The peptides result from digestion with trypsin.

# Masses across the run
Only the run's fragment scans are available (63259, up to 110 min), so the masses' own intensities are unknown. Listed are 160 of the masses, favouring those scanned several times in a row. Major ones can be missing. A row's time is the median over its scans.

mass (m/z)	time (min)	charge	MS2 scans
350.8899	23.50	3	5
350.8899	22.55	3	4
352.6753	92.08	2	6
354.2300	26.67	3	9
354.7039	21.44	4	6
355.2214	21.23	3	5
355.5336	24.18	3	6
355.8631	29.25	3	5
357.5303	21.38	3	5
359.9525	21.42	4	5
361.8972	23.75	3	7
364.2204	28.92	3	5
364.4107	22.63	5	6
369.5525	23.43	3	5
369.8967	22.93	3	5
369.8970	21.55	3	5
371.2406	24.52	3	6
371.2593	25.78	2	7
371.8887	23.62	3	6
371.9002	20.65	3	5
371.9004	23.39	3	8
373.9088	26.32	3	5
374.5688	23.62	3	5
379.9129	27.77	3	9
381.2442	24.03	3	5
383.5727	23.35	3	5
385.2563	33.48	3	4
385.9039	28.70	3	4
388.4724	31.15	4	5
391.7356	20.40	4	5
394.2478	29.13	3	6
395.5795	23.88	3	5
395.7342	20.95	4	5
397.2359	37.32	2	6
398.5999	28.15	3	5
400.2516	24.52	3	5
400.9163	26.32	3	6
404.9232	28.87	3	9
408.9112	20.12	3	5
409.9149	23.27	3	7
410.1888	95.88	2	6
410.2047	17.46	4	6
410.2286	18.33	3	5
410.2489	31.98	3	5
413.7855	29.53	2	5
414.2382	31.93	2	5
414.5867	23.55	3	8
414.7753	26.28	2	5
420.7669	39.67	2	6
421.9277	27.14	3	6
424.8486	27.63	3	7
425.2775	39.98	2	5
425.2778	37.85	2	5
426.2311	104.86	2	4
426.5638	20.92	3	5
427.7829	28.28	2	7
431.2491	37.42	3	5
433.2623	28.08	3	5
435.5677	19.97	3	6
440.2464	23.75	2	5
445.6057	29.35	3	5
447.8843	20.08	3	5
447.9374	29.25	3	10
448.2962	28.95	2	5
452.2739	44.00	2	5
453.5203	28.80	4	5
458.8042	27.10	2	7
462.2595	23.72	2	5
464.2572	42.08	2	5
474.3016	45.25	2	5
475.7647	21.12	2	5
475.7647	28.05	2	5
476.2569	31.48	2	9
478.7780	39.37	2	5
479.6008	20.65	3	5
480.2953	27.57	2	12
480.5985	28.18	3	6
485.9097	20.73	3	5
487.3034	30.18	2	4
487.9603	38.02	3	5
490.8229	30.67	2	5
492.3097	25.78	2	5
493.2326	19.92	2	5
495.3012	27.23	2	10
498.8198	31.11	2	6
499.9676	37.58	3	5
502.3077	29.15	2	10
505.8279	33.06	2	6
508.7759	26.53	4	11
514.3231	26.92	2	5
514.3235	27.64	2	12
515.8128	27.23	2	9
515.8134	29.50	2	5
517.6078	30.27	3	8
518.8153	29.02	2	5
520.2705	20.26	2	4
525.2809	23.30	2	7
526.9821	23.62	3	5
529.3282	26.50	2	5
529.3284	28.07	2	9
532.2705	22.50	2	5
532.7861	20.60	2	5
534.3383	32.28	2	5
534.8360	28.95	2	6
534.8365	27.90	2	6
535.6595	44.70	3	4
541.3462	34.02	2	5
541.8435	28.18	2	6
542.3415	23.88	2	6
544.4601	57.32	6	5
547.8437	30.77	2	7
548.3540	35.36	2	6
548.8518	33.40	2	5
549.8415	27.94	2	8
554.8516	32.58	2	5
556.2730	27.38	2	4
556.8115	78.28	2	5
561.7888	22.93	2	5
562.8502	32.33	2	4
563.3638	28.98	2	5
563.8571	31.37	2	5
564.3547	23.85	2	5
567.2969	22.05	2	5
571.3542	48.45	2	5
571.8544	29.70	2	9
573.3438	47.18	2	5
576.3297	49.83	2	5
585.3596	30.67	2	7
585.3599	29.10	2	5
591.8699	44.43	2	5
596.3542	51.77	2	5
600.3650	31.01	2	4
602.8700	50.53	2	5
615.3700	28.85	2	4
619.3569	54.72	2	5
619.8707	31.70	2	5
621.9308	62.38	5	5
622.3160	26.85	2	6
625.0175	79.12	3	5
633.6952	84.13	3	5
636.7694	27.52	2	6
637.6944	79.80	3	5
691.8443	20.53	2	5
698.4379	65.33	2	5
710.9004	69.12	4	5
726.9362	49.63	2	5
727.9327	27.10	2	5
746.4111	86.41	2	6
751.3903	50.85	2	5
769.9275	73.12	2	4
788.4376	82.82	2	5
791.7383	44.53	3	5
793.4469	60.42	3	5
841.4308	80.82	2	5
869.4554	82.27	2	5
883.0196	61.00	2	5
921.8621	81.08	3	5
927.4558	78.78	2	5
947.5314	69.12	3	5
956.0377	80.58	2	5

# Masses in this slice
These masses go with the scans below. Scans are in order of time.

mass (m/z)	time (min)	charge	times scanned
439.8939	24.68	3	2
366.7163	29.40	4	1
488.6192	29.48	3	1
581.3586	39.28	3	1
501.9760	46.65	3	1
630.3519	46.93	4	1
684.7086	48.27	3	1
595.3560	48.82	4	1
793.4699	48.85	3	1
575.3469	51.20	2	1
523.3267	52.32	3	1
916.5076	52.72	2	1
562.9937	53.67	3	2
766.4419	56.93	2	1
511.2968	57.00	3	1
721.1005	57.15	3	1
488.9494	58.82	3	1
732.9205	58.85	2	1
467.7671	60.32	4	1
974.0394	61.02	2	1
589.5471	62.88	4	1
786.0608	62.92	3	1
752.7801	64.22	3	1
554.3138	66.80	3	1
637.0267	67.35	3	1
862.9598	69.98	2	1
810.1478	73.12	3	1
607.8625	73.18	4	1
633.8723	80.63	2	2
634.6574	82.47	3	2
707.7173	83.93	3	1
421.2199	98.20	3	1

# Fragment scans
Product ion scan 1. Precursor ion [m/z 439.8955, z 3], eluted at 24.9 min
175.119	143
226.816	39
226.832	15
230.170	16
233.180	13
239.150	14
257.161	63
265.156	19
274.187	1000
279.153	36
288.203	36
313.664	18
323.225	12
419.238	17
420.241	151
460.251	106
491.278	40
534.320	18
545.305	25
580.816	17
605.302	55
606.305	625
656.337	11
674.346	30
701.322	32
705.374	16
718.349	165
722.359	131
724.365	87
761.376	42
Identified fragments: 175.119 -> y1; 279.153 -> b2++; 288.203 -> y2; 313.664 -> b3-H2O++; 420.241 -> b1; 545.305 -> y4; 656.337 -> y5-H2O; 674.346 -> y5; 761.376 -> y6
Top candidate: (+304.21)-DHSEQELR, 99%

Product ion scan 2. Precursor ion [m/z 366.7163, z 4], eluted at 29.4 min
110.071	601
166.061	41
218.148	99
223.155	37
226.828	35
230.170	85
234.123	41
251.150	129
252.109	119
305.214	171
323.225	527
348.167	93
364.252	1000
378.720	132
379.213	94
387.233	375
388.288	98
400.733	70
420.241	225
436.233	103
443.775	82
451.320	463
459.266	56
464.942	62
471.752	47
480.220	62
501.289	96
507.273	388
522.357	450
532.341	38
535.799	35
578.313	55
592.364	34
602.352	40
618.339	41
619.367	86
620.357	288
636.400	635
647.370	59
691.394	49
Identified fragments: 110.071 -> H immonium; 251.150 -> y6++++; 252.109 -> HN internal; 305.214 -> whole tag; 378.720 -> y4-NH3++; 387.233 -> y4++; 436.233 -> LHNA internal; 443.775 -> y5++; 451.320 -> y1; 471.752 -> b6++; 480.220 -> DLHN internal; 501.289 -> y6++; 507.273 -> b7++; 522.357 -> y2; 535.799 -> y7-H2O++; 578.313 -> b3; 636.400 -> y3; 691.394 -> b4
Top candidate: (+304.21)-ASDLHNAK(+304.21), 99%

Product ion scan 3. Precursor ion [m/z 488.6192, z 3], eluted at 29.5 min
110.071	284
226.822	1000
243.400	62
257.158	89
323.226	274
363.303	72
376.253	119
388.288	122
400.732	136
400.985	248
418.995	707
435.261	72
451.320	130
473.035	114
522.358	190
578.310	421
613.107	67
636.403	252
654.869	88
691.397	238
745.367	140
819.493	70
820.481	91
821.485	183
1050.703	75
The same neutral mass as scan 2, in a different charge state and at about the same time. Shared peaks include that scan's b3, b4, y1, y2 and y3.
Identified fragments: 110.071 -> H immonium; 376.253 -> b1; 435.261 -> y5-NH3++; 451.320 -> y1; 522.358 -> y2; 578.310 -> b3; 636.403 -> y3; 691.397 -> b4
Top candidate: (+304.21)-ASDLHNAK(+304.21), 99%

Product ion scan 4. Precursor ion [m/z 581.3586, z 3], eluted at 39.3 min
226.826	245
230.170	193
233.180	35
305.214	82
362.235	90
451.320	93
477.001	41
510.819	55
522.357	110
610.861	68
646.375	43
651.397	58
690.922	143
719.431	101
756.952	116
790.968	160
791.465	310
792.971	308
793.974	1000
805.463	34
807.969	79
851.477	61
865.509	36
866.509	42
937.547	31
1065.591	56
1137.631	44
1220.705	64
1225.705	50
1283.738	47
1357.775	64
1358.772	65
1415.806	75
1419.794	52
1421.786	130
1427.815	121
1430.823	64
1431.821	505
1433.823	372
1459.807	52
Identified fragments: 305.214 -> whole tag; 362.235 -> b1; 451.320 -> y1; 510.819 -> b4++; 522.357 -> y2; 610.861 -> b6++; 646.375 -> b7++; 651.397 -> y3; 690.922 -> y7++; 851.477 -> y5; 1220.705 -> b6
Top candidate: (+304.21)-GPK(+304.21)EAEAK(+304.21), 90%

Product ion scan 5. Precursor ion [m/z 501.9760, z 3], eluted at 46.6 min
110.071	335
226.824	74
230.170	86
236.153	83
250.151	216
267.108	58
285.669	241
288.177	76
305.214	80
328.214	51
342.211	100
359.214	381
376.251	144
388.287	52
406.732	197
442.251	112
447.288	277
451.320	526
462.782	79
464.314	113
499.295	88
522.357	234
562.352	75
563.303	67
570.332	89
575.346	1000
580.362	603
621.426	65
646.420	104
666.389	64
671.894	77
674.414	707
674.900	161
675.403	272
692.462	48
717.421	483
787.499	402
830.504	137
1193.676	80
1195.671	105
Identified fragments: 110.071 -> H immonium; 267.108 -> HE internal; 305.214 -> whole tag; 359.214 -> y3++; 376.251 -> b1; 447.288 -> b2; 451.320 -> y1; 462.782 -> b6++; 562.352 -> y2-H2O; 575.346 -> b3; 580.362 -> y2; 646.420 -> a4; 674.414 -> b4; 717.421 -> y3; 787.499 -> b5; 830.504 -> y4
Top candidate: (+304.21)-AAQVLHEK(+304.21), 99%

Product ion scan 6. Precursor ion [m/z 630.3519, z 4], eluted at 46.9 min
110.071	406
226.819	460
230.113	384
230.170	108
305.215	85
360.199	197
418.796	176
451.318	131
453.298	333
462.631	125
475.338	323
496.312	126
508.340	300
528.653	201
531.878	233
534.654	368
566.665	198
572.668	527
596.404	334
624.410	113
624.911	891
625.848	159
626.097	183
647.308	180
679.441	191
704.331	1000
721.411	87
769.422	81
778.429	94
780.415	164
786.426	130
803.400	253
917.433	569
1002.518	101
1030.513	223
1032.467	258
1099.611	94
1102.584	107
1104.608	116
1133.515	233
Identified fragments: 110.071 -> H immonium; 305.215 -> whole tag; 360.199 -> y3; 418.796 -> b2++; 462.631 -> b7+++; 475.338 -> b3++; 496.312 -> b8+++; 531.878 -> b4++; 534.654 -> b9+++; 572.668 -> b10+++; 596.404 -> b5++; 624.911 -> b6++; 625.848 -> p-H2O++++; 626.097 -> p-NH3++++; 647.308 -> y6; 704.331 -> y7; 803.400 -> y8; 917.433 -> y9; 1032.467 -> y10; 1133.515 -> y11
Top candidate: (+304.21)-K(+304.21)VIIEGHTDNVGSAEANR, 99%

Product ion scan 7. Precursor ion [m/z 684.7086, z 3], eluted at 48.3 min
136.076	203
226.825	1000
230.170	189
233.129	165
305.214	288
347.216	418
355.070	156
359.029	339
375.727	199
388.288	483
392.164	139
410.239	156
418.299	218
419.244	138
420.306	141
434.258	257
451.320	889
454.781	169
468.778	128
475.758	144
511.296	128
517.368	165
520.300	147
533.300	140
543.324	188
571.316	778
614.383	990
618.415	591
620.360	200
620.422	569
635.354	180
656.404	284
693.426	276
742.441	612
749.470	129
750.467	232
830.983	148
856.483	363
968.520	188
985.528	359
Identified fragments: 136.076 -> Y immonium; 305.214 -> whole tag; 392.164 -> b3; 451.320 -> y1; 475.758 -> b6-H2O++; 614.383 -> y2; 693.426 -> PYK(+304.21) internal; 742.441 -> y4; 830.983 -> y10++; 856.483 -> y5; 968.520 -> b6; 985.528 -> y6
Top candidate: MPYK(+304.21)GSVENGAYK(+304.21), 99%

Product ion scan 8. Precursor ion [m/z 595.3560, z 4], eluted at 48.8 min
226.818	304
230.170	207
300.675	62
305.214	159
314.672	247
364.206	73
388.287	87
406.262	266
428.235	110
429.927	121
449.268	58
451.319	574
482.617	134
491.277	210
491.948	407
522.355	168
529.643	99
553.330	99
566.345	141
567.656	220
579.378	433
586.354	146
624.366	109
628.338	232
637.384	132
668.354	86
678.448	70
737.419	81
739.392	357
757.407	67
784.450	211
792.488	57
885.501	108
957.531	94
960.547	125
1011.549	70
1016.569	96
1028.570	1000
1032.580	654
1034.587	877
Identified fragments: 305.214 -> whole tag; 314.672 -> b3++; 364.206 -> b4++; 428.235 -> b5++; 429.927 -> b6+++; 451.319 -> y1; 491.277 -> b2; 491.948 -> b8+++; 522.355 -> y2; 529.643 -> b9+++; 567.656 -> b10+++; 579.378 -> y3; 628.338 -> b3; 678.448 -> y4; 737.419 -> b8++; 792.488 -> y5
Top candidate: (+304.21)-ADHVQK(+304.21)GEINVGAK(+304.21), 99%

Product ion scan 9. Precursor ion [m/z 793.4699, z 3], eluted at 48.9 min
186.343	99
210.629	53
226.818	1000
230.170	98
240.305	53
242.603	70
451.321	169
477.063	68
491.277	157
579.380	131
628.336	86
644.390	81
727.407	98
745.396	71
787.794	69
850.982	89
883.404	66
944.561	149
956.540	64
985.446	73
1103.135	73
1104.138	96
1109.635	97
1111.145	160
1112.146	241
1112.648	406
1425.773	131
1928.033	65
Same neutral mass as scan 8, at another charge and at about the same time. The peaks in common include scan 8's b2, b3, y1 and y3.
Identified fragments: 451.321 -> y1; 491.277 -> b2; 579.380 -> y3; 628.336 -> b3; 644.390 -> b6++; 727.407 -> b4; 787.794 -> p-NH3+++; 850.982 -> b10++; 944.561 -> y12++
Top candidate: (+304.21)-ADHVQK(+304.21)GEINVGAK(+304.21), 99%

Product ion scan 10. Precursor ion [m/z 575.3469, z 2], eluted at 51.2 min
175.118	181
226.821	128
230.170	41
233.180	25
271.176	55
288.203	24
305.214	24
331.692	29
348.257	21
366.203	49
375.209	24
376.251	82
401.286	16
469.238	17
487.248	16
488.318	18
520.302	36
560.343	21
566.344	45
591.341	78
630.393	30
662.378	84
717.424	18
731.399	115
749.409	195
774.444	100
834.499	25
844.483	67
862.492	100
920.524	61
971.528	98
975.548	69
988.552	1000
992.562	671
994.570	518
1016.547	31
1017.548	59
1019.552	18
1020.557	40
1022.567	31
Identified fragments: 175.118 -> y1; 271.176 -> y2-NH3; 288.203 -> y2; 305.214 -> whole tag; 348.257 -> a1; 376.251 -> b1; 401.286 -> y3; 488.318 -> y4; 520.302 -> b3; 566.344 -> p-H2O++; 591.341 -> b4; 630.393 -> y6; 662.378 -> b5; 717.424 -> y7; 731.399 -> b6-H2O; 749.409 -> b6; 774.444 -> y8; 834.499 -> a7; 844.483 -> b7-H2O; 862.492 -> b7
Top candidate: (+304.21)-AGSAASLIR, 99%

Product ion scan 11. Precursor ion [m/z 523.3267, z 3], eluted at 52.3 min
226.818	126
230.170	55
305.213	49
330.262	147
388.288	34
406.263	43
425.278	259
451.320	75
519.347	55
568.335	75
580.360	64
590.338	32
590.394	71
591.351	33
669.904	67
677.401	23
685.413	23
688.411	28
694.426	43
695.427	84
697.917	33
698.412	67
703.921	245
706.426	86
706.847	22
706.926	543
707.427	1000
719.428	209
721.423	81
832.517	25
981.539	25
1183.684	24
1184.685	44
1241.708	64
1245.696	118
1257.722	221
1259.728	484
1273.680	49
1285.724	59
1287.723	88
Identified fragments: 305.213 -> whole tag; 406.263 -> b1; 425.278 -> y4++; 451.320 -> y1; 519.347 -> b2; 580.360 -> y2; 719.428 -> b4; 832.517 -> b5
Top candidate: (+304.21)-TLAEIREK(+304.21), 50%; alternatively (+304.21)-TIAELREK(+304.21), 50%
I/L variants: identical fragment masses.

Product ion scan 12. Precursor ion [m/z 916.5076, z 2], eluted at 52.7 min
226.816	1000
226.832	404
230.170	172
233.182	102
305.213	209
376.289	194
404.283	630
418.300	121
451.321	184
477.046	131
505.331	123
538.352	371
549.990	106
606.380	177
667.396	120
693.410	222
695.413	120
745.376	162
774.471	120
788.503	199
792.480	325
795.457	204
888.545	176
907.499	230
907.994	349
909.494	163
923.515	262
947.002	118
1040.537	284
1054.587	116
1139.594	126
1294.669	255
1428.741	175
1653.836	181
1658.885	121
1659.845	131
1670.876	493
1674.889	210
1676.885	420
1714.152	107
Identified fragments: 305.213 -> whole tag; 376.289 -> a1; 404.283 -> b1; 451.321 -> y1; 505.331 -> b2; 538.352 -> y2; 606.380 -> b3; 667.396 -> y3; 693.410 -> b4; 774.471 -> b5-H2O; 792.480 -> b5; 795.457 -> y4; 907.499 -> p-H2O++; 907.994 -> p-NH3++; 909.494 -> y5; 923.515 -> b6; 1040.537 -> y6; 1139.594 -> y7; 1294.669 -> b9; 1428.741 -> y10
Top candidate: (+304.21)-VTTSVMNQESK(+304.21), 99%

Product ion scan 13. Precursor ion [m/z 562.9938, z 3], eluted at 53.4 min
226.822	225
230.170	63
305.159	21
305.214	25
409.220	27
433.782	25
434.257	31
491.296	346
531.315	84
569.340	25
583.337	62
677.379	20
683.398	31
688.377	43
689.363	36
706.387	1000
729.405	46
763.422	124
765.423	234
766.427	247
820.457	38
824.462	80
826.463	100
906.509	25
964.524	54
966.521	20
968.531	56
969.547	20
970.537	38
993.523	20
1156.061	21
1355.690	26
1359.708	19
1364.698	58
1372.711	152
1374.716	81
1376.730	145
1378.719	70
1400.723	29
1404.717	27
Identified fragments: 305.159 -> y2-NH3; 305.214 -> whole tag; 409.220 -> y3; 433.782 -> b2++; 434.257 -> b1; 491.296 -> b3++; 583.337 -> b5++; 683.398 -> b7++; 688.377 -> y6-H2O; 689.363 -> y6-NH3; 706.387 -> y6
Top candidate: (+304.21)-EK(+304.21)DPSLSFR, 99%

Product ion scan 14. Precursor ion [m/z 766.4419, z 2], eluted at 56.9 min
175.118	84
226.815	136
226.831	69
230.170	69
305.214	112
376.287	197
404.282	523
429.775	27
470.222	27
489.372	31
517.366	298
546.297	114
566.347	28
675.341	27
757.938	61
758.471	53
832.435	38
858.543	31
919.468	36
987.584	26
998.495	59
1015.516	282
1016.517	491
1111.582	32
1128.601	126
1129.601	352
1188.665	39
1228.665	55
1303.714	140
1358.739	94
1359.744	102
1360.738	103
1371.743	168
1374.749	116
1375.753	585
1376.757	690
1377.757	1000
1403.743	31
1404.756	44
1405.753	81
Identified fragments: 175.118 -> y1; 305.214 -> whole tag; 376.287 -> a1; 404.282 -> b1; 470.222 -> PSGVE internal; 489.372 -> a2; 517.366 -> b2; 546.297 -> y5; 675.341 -> y6; 758.471 -> b5; 998.495 -> y10-NH3; 1015.516 -> y10; 1111.582 -> y11-NH3; 1128.601 -> y11
Top candidate: (+304.21)-VLPSGVESNVAR, 99%

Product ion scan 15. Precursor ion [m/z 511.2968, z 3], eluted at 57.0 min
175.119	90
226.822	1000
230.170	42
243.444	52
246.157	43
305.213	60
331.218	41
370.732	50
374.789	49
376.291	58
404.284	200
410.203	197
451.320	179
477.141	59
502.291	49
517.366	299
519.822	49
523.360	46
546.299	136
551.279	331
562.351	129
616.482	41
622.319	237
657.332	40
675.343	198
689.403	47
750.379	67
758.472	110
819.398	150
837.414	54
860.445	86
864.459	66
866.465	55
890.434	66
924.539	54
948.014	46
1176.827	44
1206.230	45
Same neutral mass as scan 14, at another charge and at about the same time. Recurring here: scan 14's b1, b2, b5, y1, y5 and y6.
Identified fragments: 175.119 -> y1; 246.157 -> y2; 305.213 -> whole tag; 376.291 -> a1; 404.284 -> b1; 517.366 -> b2; 546.299 -> y5; 657.332 -> y6-H2O; 675.343 -> y6; 758.472 -> b5
Top candidate: (+304.21)-VLPSGVESNVAR, 99%

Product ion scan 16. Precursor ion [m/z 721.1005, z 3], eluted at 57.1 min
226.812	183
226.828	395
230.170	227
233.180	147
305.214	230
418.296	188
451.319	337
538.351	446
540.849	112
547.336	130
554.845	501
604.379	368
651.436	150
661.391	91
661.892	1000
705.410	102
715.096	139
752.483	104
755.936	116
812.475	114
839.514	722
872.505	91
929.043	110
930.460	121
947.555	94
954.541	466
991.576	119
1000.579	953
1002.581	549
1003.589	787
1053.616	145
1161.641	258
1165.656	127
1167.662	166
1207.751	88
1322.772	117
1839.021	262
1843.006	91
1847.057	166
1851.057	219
Identified fragments: 305.214 -> whole tag; 418.296 -> b1; 451.319 -> y1; 538.351 -> y2; 547.336 -> b2; 554.845 -> b4++; 604.379 -> b5++; 651.436 -> y3; 661.892 -> b6++; 705.410 -> b7++; 715.096 -> p-H2O+++; 752.483 -> y4; 755.936 -> b8++; 812.475 -> b9++; 839.514 -> y5; 872.505 -> y10++; 954.541 -> y6; 1053.616 -> y7; 1207.751 -> b5; 1322.772 -> b6
Top candidate: (+304.21)-LEK(+304.21)EVN(+0.98)STISK(+304.21), 99%

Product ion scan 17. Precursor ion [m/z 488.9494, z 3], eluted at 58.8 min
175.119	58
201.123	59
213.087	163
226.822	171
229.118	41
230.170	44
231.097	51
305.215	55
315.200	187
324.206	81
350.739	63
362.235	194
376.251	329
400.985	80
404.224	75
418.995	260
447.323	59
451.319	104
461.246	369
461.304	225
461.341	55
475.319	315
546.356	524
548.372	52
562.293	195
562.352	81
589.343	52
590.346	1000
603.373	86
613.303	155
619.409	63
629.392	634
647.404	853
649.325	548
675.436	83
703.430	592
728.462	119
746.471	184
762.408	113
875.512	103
Identified fragments: 175.119 -> y1; 201.123 -> LS internal; 229.118 -> VE internal; 305.215 -> whole tag; 362.235 -> b1; 404.224 -> y4; 461.246 -> y5; 461.304 -> b2; 562.293 -> y6; 562.352 -> a3; 590.346 -> b3; 649.325 -> y7; 675.436 -> a4; 703.430 -> b4; 762.408 -> y8
Top candidate: (+304.21)-GVELLSTGGTAR, 99%

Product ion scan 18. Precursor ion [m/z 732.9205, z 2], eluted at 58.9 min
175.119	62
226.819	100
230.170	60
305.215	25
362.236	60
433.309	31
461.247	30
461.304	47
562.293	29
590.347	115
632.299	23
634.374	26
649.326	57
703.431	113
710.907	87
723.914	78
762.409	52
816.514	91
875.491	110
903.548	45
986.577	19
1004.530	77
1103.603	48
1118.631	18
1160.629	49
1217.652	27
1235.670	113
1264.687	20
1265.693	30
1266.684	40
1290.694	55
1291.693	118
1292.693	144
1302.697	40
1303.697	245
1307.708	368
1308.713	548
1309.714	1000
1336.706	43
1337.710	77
The same neutral mass as scan 17, in a different charge state and at about the same time. Recurring here: that scan's b2, b3, b4, y1, y5, y6, y7 and y8.
Identified fragments: 175.119 -> y1; 305.215 -> whole tag; 362.236 -> b1; 433.309 -> a2; 461.247 -> y5; 461.304 -> b2; 562.293 -> y6; 590.347 -> b3; 632.299 -> y7-NH3; 649.326 -> y7; 703.431 -> b4; 723.914 -> p-H2O++; 762.409 -> y8; 816.514 -> b5; 875.491 -> y9; 903.548 -> b6; 986.577 -> b7-H2O; 1004.530 -> y10; 1103.603 -> y11; 1118.631 -> b9
Top candidate: (+304.21)-GVELLSTGGTAR, 99%

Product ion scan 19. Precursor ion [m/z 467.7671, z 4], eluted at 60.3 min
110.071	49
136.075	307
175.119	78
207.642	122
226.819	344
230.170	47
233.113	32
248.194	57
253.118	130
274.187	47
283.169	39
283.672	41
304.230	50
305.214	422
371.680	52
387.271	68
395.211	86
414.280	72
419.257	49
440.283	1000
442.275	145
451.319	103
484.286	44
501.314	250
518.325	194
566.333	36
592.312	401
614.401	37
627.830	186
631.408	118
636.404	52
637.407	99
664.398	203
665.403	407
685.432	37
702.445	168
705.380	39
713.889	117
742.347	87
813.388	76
Identified fragments: 110.071 -> H immonium; 175.119 -> y1; 274.187 -> y2; 305.214 -> whole tag; 387.271 -> y3; 395.211 -> b7+++; 414.280 -> a1; 440.283 -> INLV internal; 442.275 -> b1; 484.286 -> y4-NH3; 501.314 -> y4; 592.312 -> b7++; 614.401 -> y5; 627.830 -> b8++; 685.432 -> y6; 705.380 -> y12-NH3++; 713.889 -> y12++; 742.347 -> PERFPD internal
Top candidate: (+304.21)-HPERFPDAINLVR, 99%

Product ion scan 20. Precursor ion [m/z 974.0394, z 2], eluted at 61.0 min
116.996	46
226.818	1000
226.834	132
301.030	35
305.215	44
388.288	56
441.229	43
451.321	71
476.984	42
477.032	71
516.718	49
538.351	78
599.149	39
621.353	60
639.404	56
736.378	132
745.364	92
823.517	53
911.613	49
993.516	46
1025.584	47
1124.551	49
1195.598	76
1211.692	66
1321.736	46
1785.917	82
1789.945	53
Identified fragments: 305.215 -> whole tag; 451.321 -> y1; 538.351 -> y2; 621.353 -> b3; 639.404 -> y3; 736.378 -> b4; 823.517 -> y5; 993.516 -> b7; 1025.584 -> y7; 1124.551 -> b8; 1195.598 -> b9; 1211.692 -> y9
Top candidate: (+304.21)-SQTN(+0.98)SVAMAITSK(+304.21), 98%

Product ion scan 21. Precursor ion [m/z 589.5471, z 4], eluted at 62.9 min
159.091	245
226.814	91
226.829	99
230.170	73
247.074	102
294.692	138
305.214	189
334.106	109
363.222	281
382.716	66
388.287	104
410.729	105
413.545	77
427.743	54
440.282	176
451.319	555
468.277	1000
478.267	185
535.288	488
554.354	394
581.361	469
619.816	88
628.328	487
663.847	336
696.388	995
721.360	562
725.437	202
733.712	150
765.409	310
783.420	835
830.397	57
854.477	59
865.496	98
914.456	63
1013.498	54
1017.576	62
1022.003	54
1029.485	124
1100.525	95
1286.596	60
Identified fragments: 159.091 -> W immonium; 247.074 -> MD internal; 294.692 -> y2++; 305.214 -> whole tag; 334.106 -> DSM internal; 363.222 -> y3++; 427.743 -> y4++; 440.282 -> a1; 451.319 -> y1; 468.277 -> b1; 478.267 -> y5++; 535.288 -> y6++; 581.361 -> b2; 619.816 -> y7-NH3++; 628.328 -> y7++; 663.847 -> y8++; 696.388 -> b3; 721.360 -> y9++; 725.437 -> y3; 765.409 -> b4-H2O; 783.420 -> b4; 830.397 -> y11++; 854.477 -> y4; 914.456 -> b5; 1029.485 -> b6; 1100.525 -> b7; 1286.596 -> b8
Top candidate: (+304.21)-YLDSMDAWNTEHHK(+304.21), 99%

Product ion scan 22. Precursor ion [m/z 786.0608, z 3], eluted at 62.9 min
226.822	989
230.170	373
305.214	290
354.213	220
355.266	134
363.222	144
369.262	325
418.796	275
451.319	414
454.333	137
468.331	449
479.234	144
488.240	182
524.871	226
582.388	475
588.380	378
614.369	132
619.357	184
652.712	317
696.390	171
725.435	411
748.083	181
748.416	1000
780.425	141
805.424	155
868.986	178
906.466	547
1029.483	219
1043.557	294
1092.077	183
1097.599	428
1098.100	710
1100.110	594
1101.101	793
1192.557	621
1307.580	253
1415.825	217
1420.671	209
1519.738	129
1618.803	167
Identified fragments: 305.214 -> whole tag; 363.222 -> y3++; 451.319 -> y1; 588.380 -> y2; 696.390 -> b3; 725.435 -> y3; 1029.483 -> b6
Top candidate: (+304.21)-YLDSMDAWNTEHHK(+304.21) at M+1, 80%

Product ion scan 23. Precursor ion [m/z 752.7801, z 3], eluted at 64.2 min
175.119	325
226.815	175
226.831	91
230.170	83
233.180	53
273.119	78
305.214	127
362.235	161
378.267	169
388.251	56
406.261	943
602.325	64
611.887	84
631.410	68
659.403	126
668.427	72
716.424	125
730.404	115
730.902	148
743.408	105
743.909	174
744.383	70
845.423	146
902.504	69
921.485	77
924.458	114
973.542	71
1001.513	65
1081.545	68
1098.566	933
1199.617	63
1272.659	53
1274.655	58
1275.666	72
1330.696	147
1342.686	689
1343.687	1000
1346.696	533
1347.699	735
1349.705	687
Identified fragments: 305.214 -> whole tag; 611.887 -> b6++; 668.427 -> b7++; 921.485 -> y5; 1349.705 -> y9
Top candidate: (+304.21)-VK(+304.21)ADSLLPDEEK(+304.21), 90%
Another precursor seems to contribute: (+304.21)-TPGVGWAAGIDR (2+, m/z 752.41): 175.119 -> y1; 602.325 -> y6; 659.403 -> b4; 716.424 -> b5; 845.423 -> y8; 902.504 -> b6; 973.542 -> b7; 1001.513 -> y10; 1098.566 -> y11

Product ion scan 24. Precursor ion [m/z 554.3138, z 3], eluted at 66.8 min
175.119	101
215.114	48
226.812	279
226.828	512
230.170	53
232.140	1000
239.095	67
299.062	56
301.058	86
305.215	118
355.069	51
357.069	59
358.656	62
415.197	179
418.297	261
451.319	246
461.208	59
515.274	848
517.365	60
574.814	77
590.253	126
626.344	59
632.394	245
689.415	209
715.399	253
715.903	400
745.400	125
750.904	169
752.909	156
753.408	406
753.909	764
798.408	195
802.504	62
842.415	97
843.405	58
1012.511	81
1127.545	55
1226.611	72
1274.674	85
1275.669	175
Identified fragments: 175.119 -> y1; 215.114 -> y2-NH3; 232.140 -> y2; 305.215 -> whole tag; 418.297 -> b1; 461.208 -> y4; 515.274 -> y9++; 517.365 -> b2; 590.253 -> y5; 632.394 -> b3; 689.415 -> b4; 715.399 -> b10++; 715.903 -> b10++ isotope; 802.504 -> b5; 842.415 -> y7-NH3; 1012.511 -> y9-NH3; 1127.545 -> y10-NH3; 1226.611 -> y11-NH3
Top candidate: (+304.21)-IVDGLLRENDGR, 99%

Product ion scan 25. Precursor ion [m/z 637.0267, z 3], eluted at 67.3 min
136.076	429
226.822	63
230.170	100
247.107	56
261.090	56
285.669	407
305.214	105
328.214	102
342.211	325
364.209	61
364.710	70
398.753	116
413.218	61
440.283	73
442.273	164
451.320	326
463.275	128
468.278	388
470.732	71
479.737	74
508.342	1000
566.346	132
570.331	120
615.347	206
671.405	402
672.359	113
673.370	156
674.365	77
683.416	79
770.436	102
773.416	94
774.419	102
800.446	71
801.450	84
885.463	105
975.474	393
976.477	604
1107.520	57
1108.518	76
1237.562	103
Identified fragments: 285.669 -> b2++; 305.214 -> whole tag; 342.211 -> b3++; 398.753 -> b4++; 442.273 -> b1; 451.320 -> y1; 463.275 -> b5++; 566.346 -> y2; 570.331 -> b2; 683.416 -> b3; 770.436 -> y4; 885.463 -> y5
Top candidate: (+304.21)-HQLLEVDGFDK(+304.21), 99%
Another precursor seems to contribute: (+304.21)-YFGTSDMEYGK(+304.21) (3+, m/z 635.99): 508.342 -> y2; 615.347 -> b2; 671.405 -> y3; 773.416 -> b4; 800.446 -> y4; 975.474 -> b6

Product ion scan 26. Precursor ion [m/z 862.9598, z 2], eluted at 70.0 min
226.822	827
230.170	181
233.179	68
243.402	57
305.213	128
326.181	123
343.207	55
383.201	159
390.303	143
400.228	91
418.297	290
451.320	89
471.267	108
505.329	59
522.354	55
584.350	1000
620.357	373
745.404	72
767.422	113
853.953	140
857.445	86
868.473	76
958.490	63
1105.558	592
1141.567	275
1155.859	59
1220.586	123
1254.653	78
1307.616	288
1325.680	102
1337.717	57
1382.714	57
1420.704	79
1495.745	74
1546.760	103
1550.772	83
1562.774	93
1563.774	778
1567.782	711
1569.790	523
Identified fragments: 305.213 -> whole tag; 326.181 -> y3-NH3; 343.207 -> y3; 383.201 -> y4-NH3; 390.303 -> a1; 400.228 -> y4; 418.297 -> b1; 471.267 -> y5; 505.329 -> b2; 584.350 -> y6; 620.357 -> b3; 767.422 -> b4; 853.953 -> p-H2O++; 857.445 -> y9; 868.473 -> b5; 958.490 -> y10; 1105.558 -> y11; 1141.567 -> b8; 1220.586 -> y12; 1254.653 -> b9; 1307.616 -> y13; 1325.680 -> b10; 1382.714 -> b11
Top candidate: (+304.21)-LSDFTGTDLAGPAR, 99%

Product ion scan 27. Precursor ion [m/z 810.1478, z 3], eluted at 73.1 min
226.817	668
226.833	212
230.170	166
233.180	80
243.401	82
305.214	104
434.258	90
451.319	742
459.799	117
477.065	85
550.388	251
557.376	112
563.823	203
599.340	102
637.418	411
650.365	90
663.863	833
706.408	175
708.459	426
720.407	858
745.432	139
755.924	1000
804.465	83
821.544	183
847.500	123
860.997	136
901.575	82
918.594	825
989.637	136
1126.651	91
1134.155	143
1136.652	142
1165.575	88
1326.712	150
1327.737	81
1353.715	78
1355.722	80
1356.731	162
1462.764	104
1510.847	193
Identified fragments: 305.214 -> whole tag; 434.258 -> b1; 451.319 -> y1; 459.799 -> y6++; 550.388 -> y2; 563.823 -> b4++; 599.340 -> b5++; 637.418 -> y3; 663.863 -> b6++; 708.459 -> y4; 720.407 -> b7++; 755.924 -> b8++; 804.465 -> b9++; 821.544 -> y5; 860.997 -> b10++; 901.575 -> y6-NH3; 918.594 -> y6; 989.637 -> y7; 1126.651 -> b4; 1326.712 -> b6; 1510.847 -> b8
Top candidate: (+304.21)-EMK(+304.21)EAELAPLASVK(+304.21), 99%

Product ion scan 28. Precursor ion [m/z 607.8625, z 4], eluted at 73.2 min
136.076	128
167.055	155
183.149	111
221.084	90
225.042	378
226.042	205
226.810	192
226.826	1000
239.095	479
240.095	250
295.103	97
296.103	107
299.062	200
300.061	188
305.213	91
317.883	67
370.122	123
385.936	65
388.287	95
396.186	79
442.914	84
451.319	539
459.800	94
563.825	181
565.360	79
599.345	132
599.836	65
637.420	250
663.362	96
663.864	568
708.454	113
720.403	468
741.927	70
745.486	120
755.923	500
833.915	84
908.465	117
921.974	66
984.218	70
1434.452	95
Same neutral mass as scan 27, in a different charge state and at about the same time. Shared peaks include that scan's b5++, b6++, b7++, b8++, y1, y3, y4 and y6++.
Identified fragments: 305.213 -> whole tag; 451.319 -> y1; 459.800 -> y6++; 563.825 -> b4++; 599.345 -> b5++; 637.420 -> y3; 663.864 -> b6++; 708.454 -> y4; 720.403 -> b7++; 755.923 -> b8++
Top candidate: (+304.21)-EMK(+304.21)EAELAPLASVK(+304.21), 99%

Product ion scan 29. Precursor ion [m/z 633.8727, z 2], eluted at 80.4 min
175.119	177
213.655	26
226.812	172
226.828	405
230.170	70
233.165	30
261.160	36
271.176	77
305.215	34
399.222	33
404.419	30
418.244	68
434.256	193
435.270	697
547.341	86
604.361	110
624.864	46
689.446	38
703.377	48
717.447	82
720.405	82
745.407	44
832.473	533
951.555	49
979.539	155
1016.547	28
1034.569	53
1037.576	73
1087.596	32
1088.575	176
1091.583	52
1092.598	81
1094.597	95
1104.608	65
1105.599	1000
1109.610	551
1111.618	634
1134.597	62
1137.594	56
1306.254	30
Identified fragments: 175.119 -> y1; 271.176 -> y2-NH3; 305.215 -> whole tag; 399.222 -> LGLD internal; 418.244 -> y3-NH3; 434.256 -> b1; 435.270 -> y3; 547.341 -> b2; 604.361 -> b3; 624.864 -> p-H2O++; 689.446 -> a4; 703.377 -> y6-NH3; 717.447 -> b4; 720.405 -> y6; 832.473 -> b5; 979.539 -> b6
Top candidate: (+304.21)-ELGLDFIR, 99%

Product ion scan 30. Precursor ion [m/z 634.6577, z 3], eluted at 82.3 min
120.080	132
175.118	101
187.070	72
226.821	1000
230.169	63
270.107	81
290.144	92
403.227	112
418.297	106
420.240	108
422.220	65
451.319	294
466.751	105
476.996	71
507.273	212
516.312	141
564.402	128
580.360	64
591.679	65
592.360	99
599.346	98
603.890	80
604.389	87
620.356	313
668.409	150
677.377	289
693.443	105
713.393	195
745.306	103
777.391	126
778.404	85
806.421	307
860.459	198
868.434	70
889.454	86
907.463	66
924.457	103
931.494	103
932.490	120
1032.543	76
Identified fragments: 120.080 -> F immonium; 175.118 -> y1; 290.144 -> y2; 403.227 -> y3; 420.240 -> b1; 507.273 -> b2; 516.312 -> y4; 592.360 -> a3; 599.346 -> y5-CH4SO; 620.356 -> b3; 677.377 -> b4; 713.393 -> y6-CH4SO; 777.391 -> y6; 806.421 -> b5; 860.459 -> y7-CH4SO; 889.454 -> b6-H2O; 907.463 -> b6; 924.457 -> y7; 931.494 -> y8-CH4SO; 932.490 -> y8-CH4SO isotope; 1032.543 -> y9-CH4SO
Top candidate: (+304.21)-DSLGETAFNM(+15.99)LLDR, 99%

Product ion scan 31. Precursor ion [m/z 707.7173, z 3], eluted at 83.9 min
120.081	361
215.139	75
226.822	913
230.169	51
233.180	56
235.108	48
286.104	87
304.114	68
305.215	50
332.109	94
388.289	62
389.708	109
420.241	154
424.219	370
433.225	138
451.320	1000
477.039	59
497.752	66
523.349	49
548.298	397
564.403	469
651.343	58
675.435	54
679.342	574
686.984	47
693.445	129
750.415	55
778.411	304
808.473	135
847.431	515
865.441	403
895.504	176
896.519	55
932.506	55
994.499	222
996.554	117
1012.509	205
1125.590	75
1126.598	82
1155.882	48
Identified fragments: 120.081 -> F immonium; 215.139 -> LT internal; 235.108 -> SF internal; 286.104 -> TSD-H2O internal; 304.114 -> TSD internal; 305.215 -> whole tag; 332.109 -> SDE internal; 420.241 -> b1; 451.320 -> y1; 548.298 -> b2; 564.403 -> y2; 651.343 -> a3; 675.435 -> y3-H2O; 679.342 -> b3; 693.445 -> y3; 750.415 -> a4; 778.411 -> b4; 808.473 -> y4; 847.431 -> b5-H2O; 865.441 -> b5; 895.504 -> y5; 994.499 -> b6-H2O; 996.554 -> y6; 1012.509 -> b6; 1125.590 -> b7; 1126.598 -> b7 isotope
Top candidate: (+304.21)-DQMVSFLTSDEIK(+304.21), 99%

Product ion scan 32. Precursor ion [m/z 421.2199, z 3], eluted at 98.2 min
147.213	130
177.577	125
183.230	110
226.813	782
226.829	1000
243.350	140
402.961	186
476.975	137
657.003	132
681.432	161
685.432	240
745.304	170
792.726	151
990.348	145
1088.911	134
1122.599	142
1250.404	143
Identified fragments: nothing assigned
Top candidate: none found

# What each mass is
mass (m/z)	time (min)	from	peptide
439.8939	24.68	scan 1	(+304.21)-DHSEQELR
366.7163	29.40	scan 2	(+304.21)-ASDLHNAK(+304.21)
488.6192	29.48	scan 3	(+304.21)-ASDLHNAK(+304.21)
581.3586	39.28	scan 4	(+304.21)-GPK(+304.21)EAEAK(+304.21)
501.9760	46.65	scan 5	(+304.21)-AAQVLHEK(+304.21)
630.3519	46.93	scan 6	(+304.21)-K(+304.21)VIIEGHTDNVGSAEANR
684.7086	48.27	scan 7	MPYK(+304.21)GSVENGAYK(+304.21)
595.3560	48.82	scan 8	(+304.21)-ADHVQK(+304.21)GEINVGAK(+304.21)
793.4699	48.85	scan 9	(+304.21)-ADHVQK(+304.21)GEINVGAK(+304.21)
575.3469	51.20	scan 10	(+304.21)-AGSAASLIR
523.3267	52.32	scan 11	(+304.21)-TLAEIREK(+304.21) (I or L uncertain)
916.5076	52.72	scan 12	(+304.21)-VTTSVMNQESK(+304.21)
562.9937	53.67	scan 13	(+304.21)-EK(+304.21)DPSLSFR
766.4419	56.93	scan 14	(+304.21)-VLPSGVESNVAR
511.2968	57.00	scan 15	(+304.21)-VLPSGVESNVAR
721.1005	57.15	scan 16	(+304.21)-LEK(+304.21)EVN(+0.98)STISK(+304.21)
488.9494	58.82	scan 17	(+304.21)-GVELLSTGGTAR
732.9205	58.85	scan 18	(+304.21)-GVELLSTGGTAR
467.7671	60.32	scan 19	(+304.21)-HPERFPDAINLVR
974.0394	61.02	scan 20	(+304.21)-SQTN(+0.98)SVAMAITSK(+304.21)
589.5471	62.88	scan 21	(+304.21)-YLDSMDAWNTEHHK(+304.21)
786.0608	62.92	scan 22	(+304.21)-YLDSMDAWNTEHHK(+304.21) at M+1 (uncertain)
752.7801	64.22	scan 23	(+304.21)-VK(+304.21)ADSLLPDEEK(+304.21)
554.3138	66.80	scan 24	(+304.21)-IVDGLLRENDGR
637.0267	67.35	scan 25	(+304.21)-HQLLEVDGFDK(+304.21)
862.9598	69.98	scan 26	(+304.21)-LSDFTGTDLAGPAR
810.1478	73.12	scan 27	(+304.21)-EMK(+304.21)EAELAPLASVK(+304.21)
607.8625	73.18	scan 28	(+304.21)-EMK(+304.21)EAELAPLASVK(+304.21)
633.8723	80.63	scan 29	(+304.21)-ELGLDFIR
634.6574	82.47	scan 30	(+304.21)-DSLGETAFNM(+15.99)LLDR
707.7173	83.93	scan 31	(+304.21)-DQMVSFLTSDEIK(+304.21)
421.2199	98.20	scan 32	unlabelled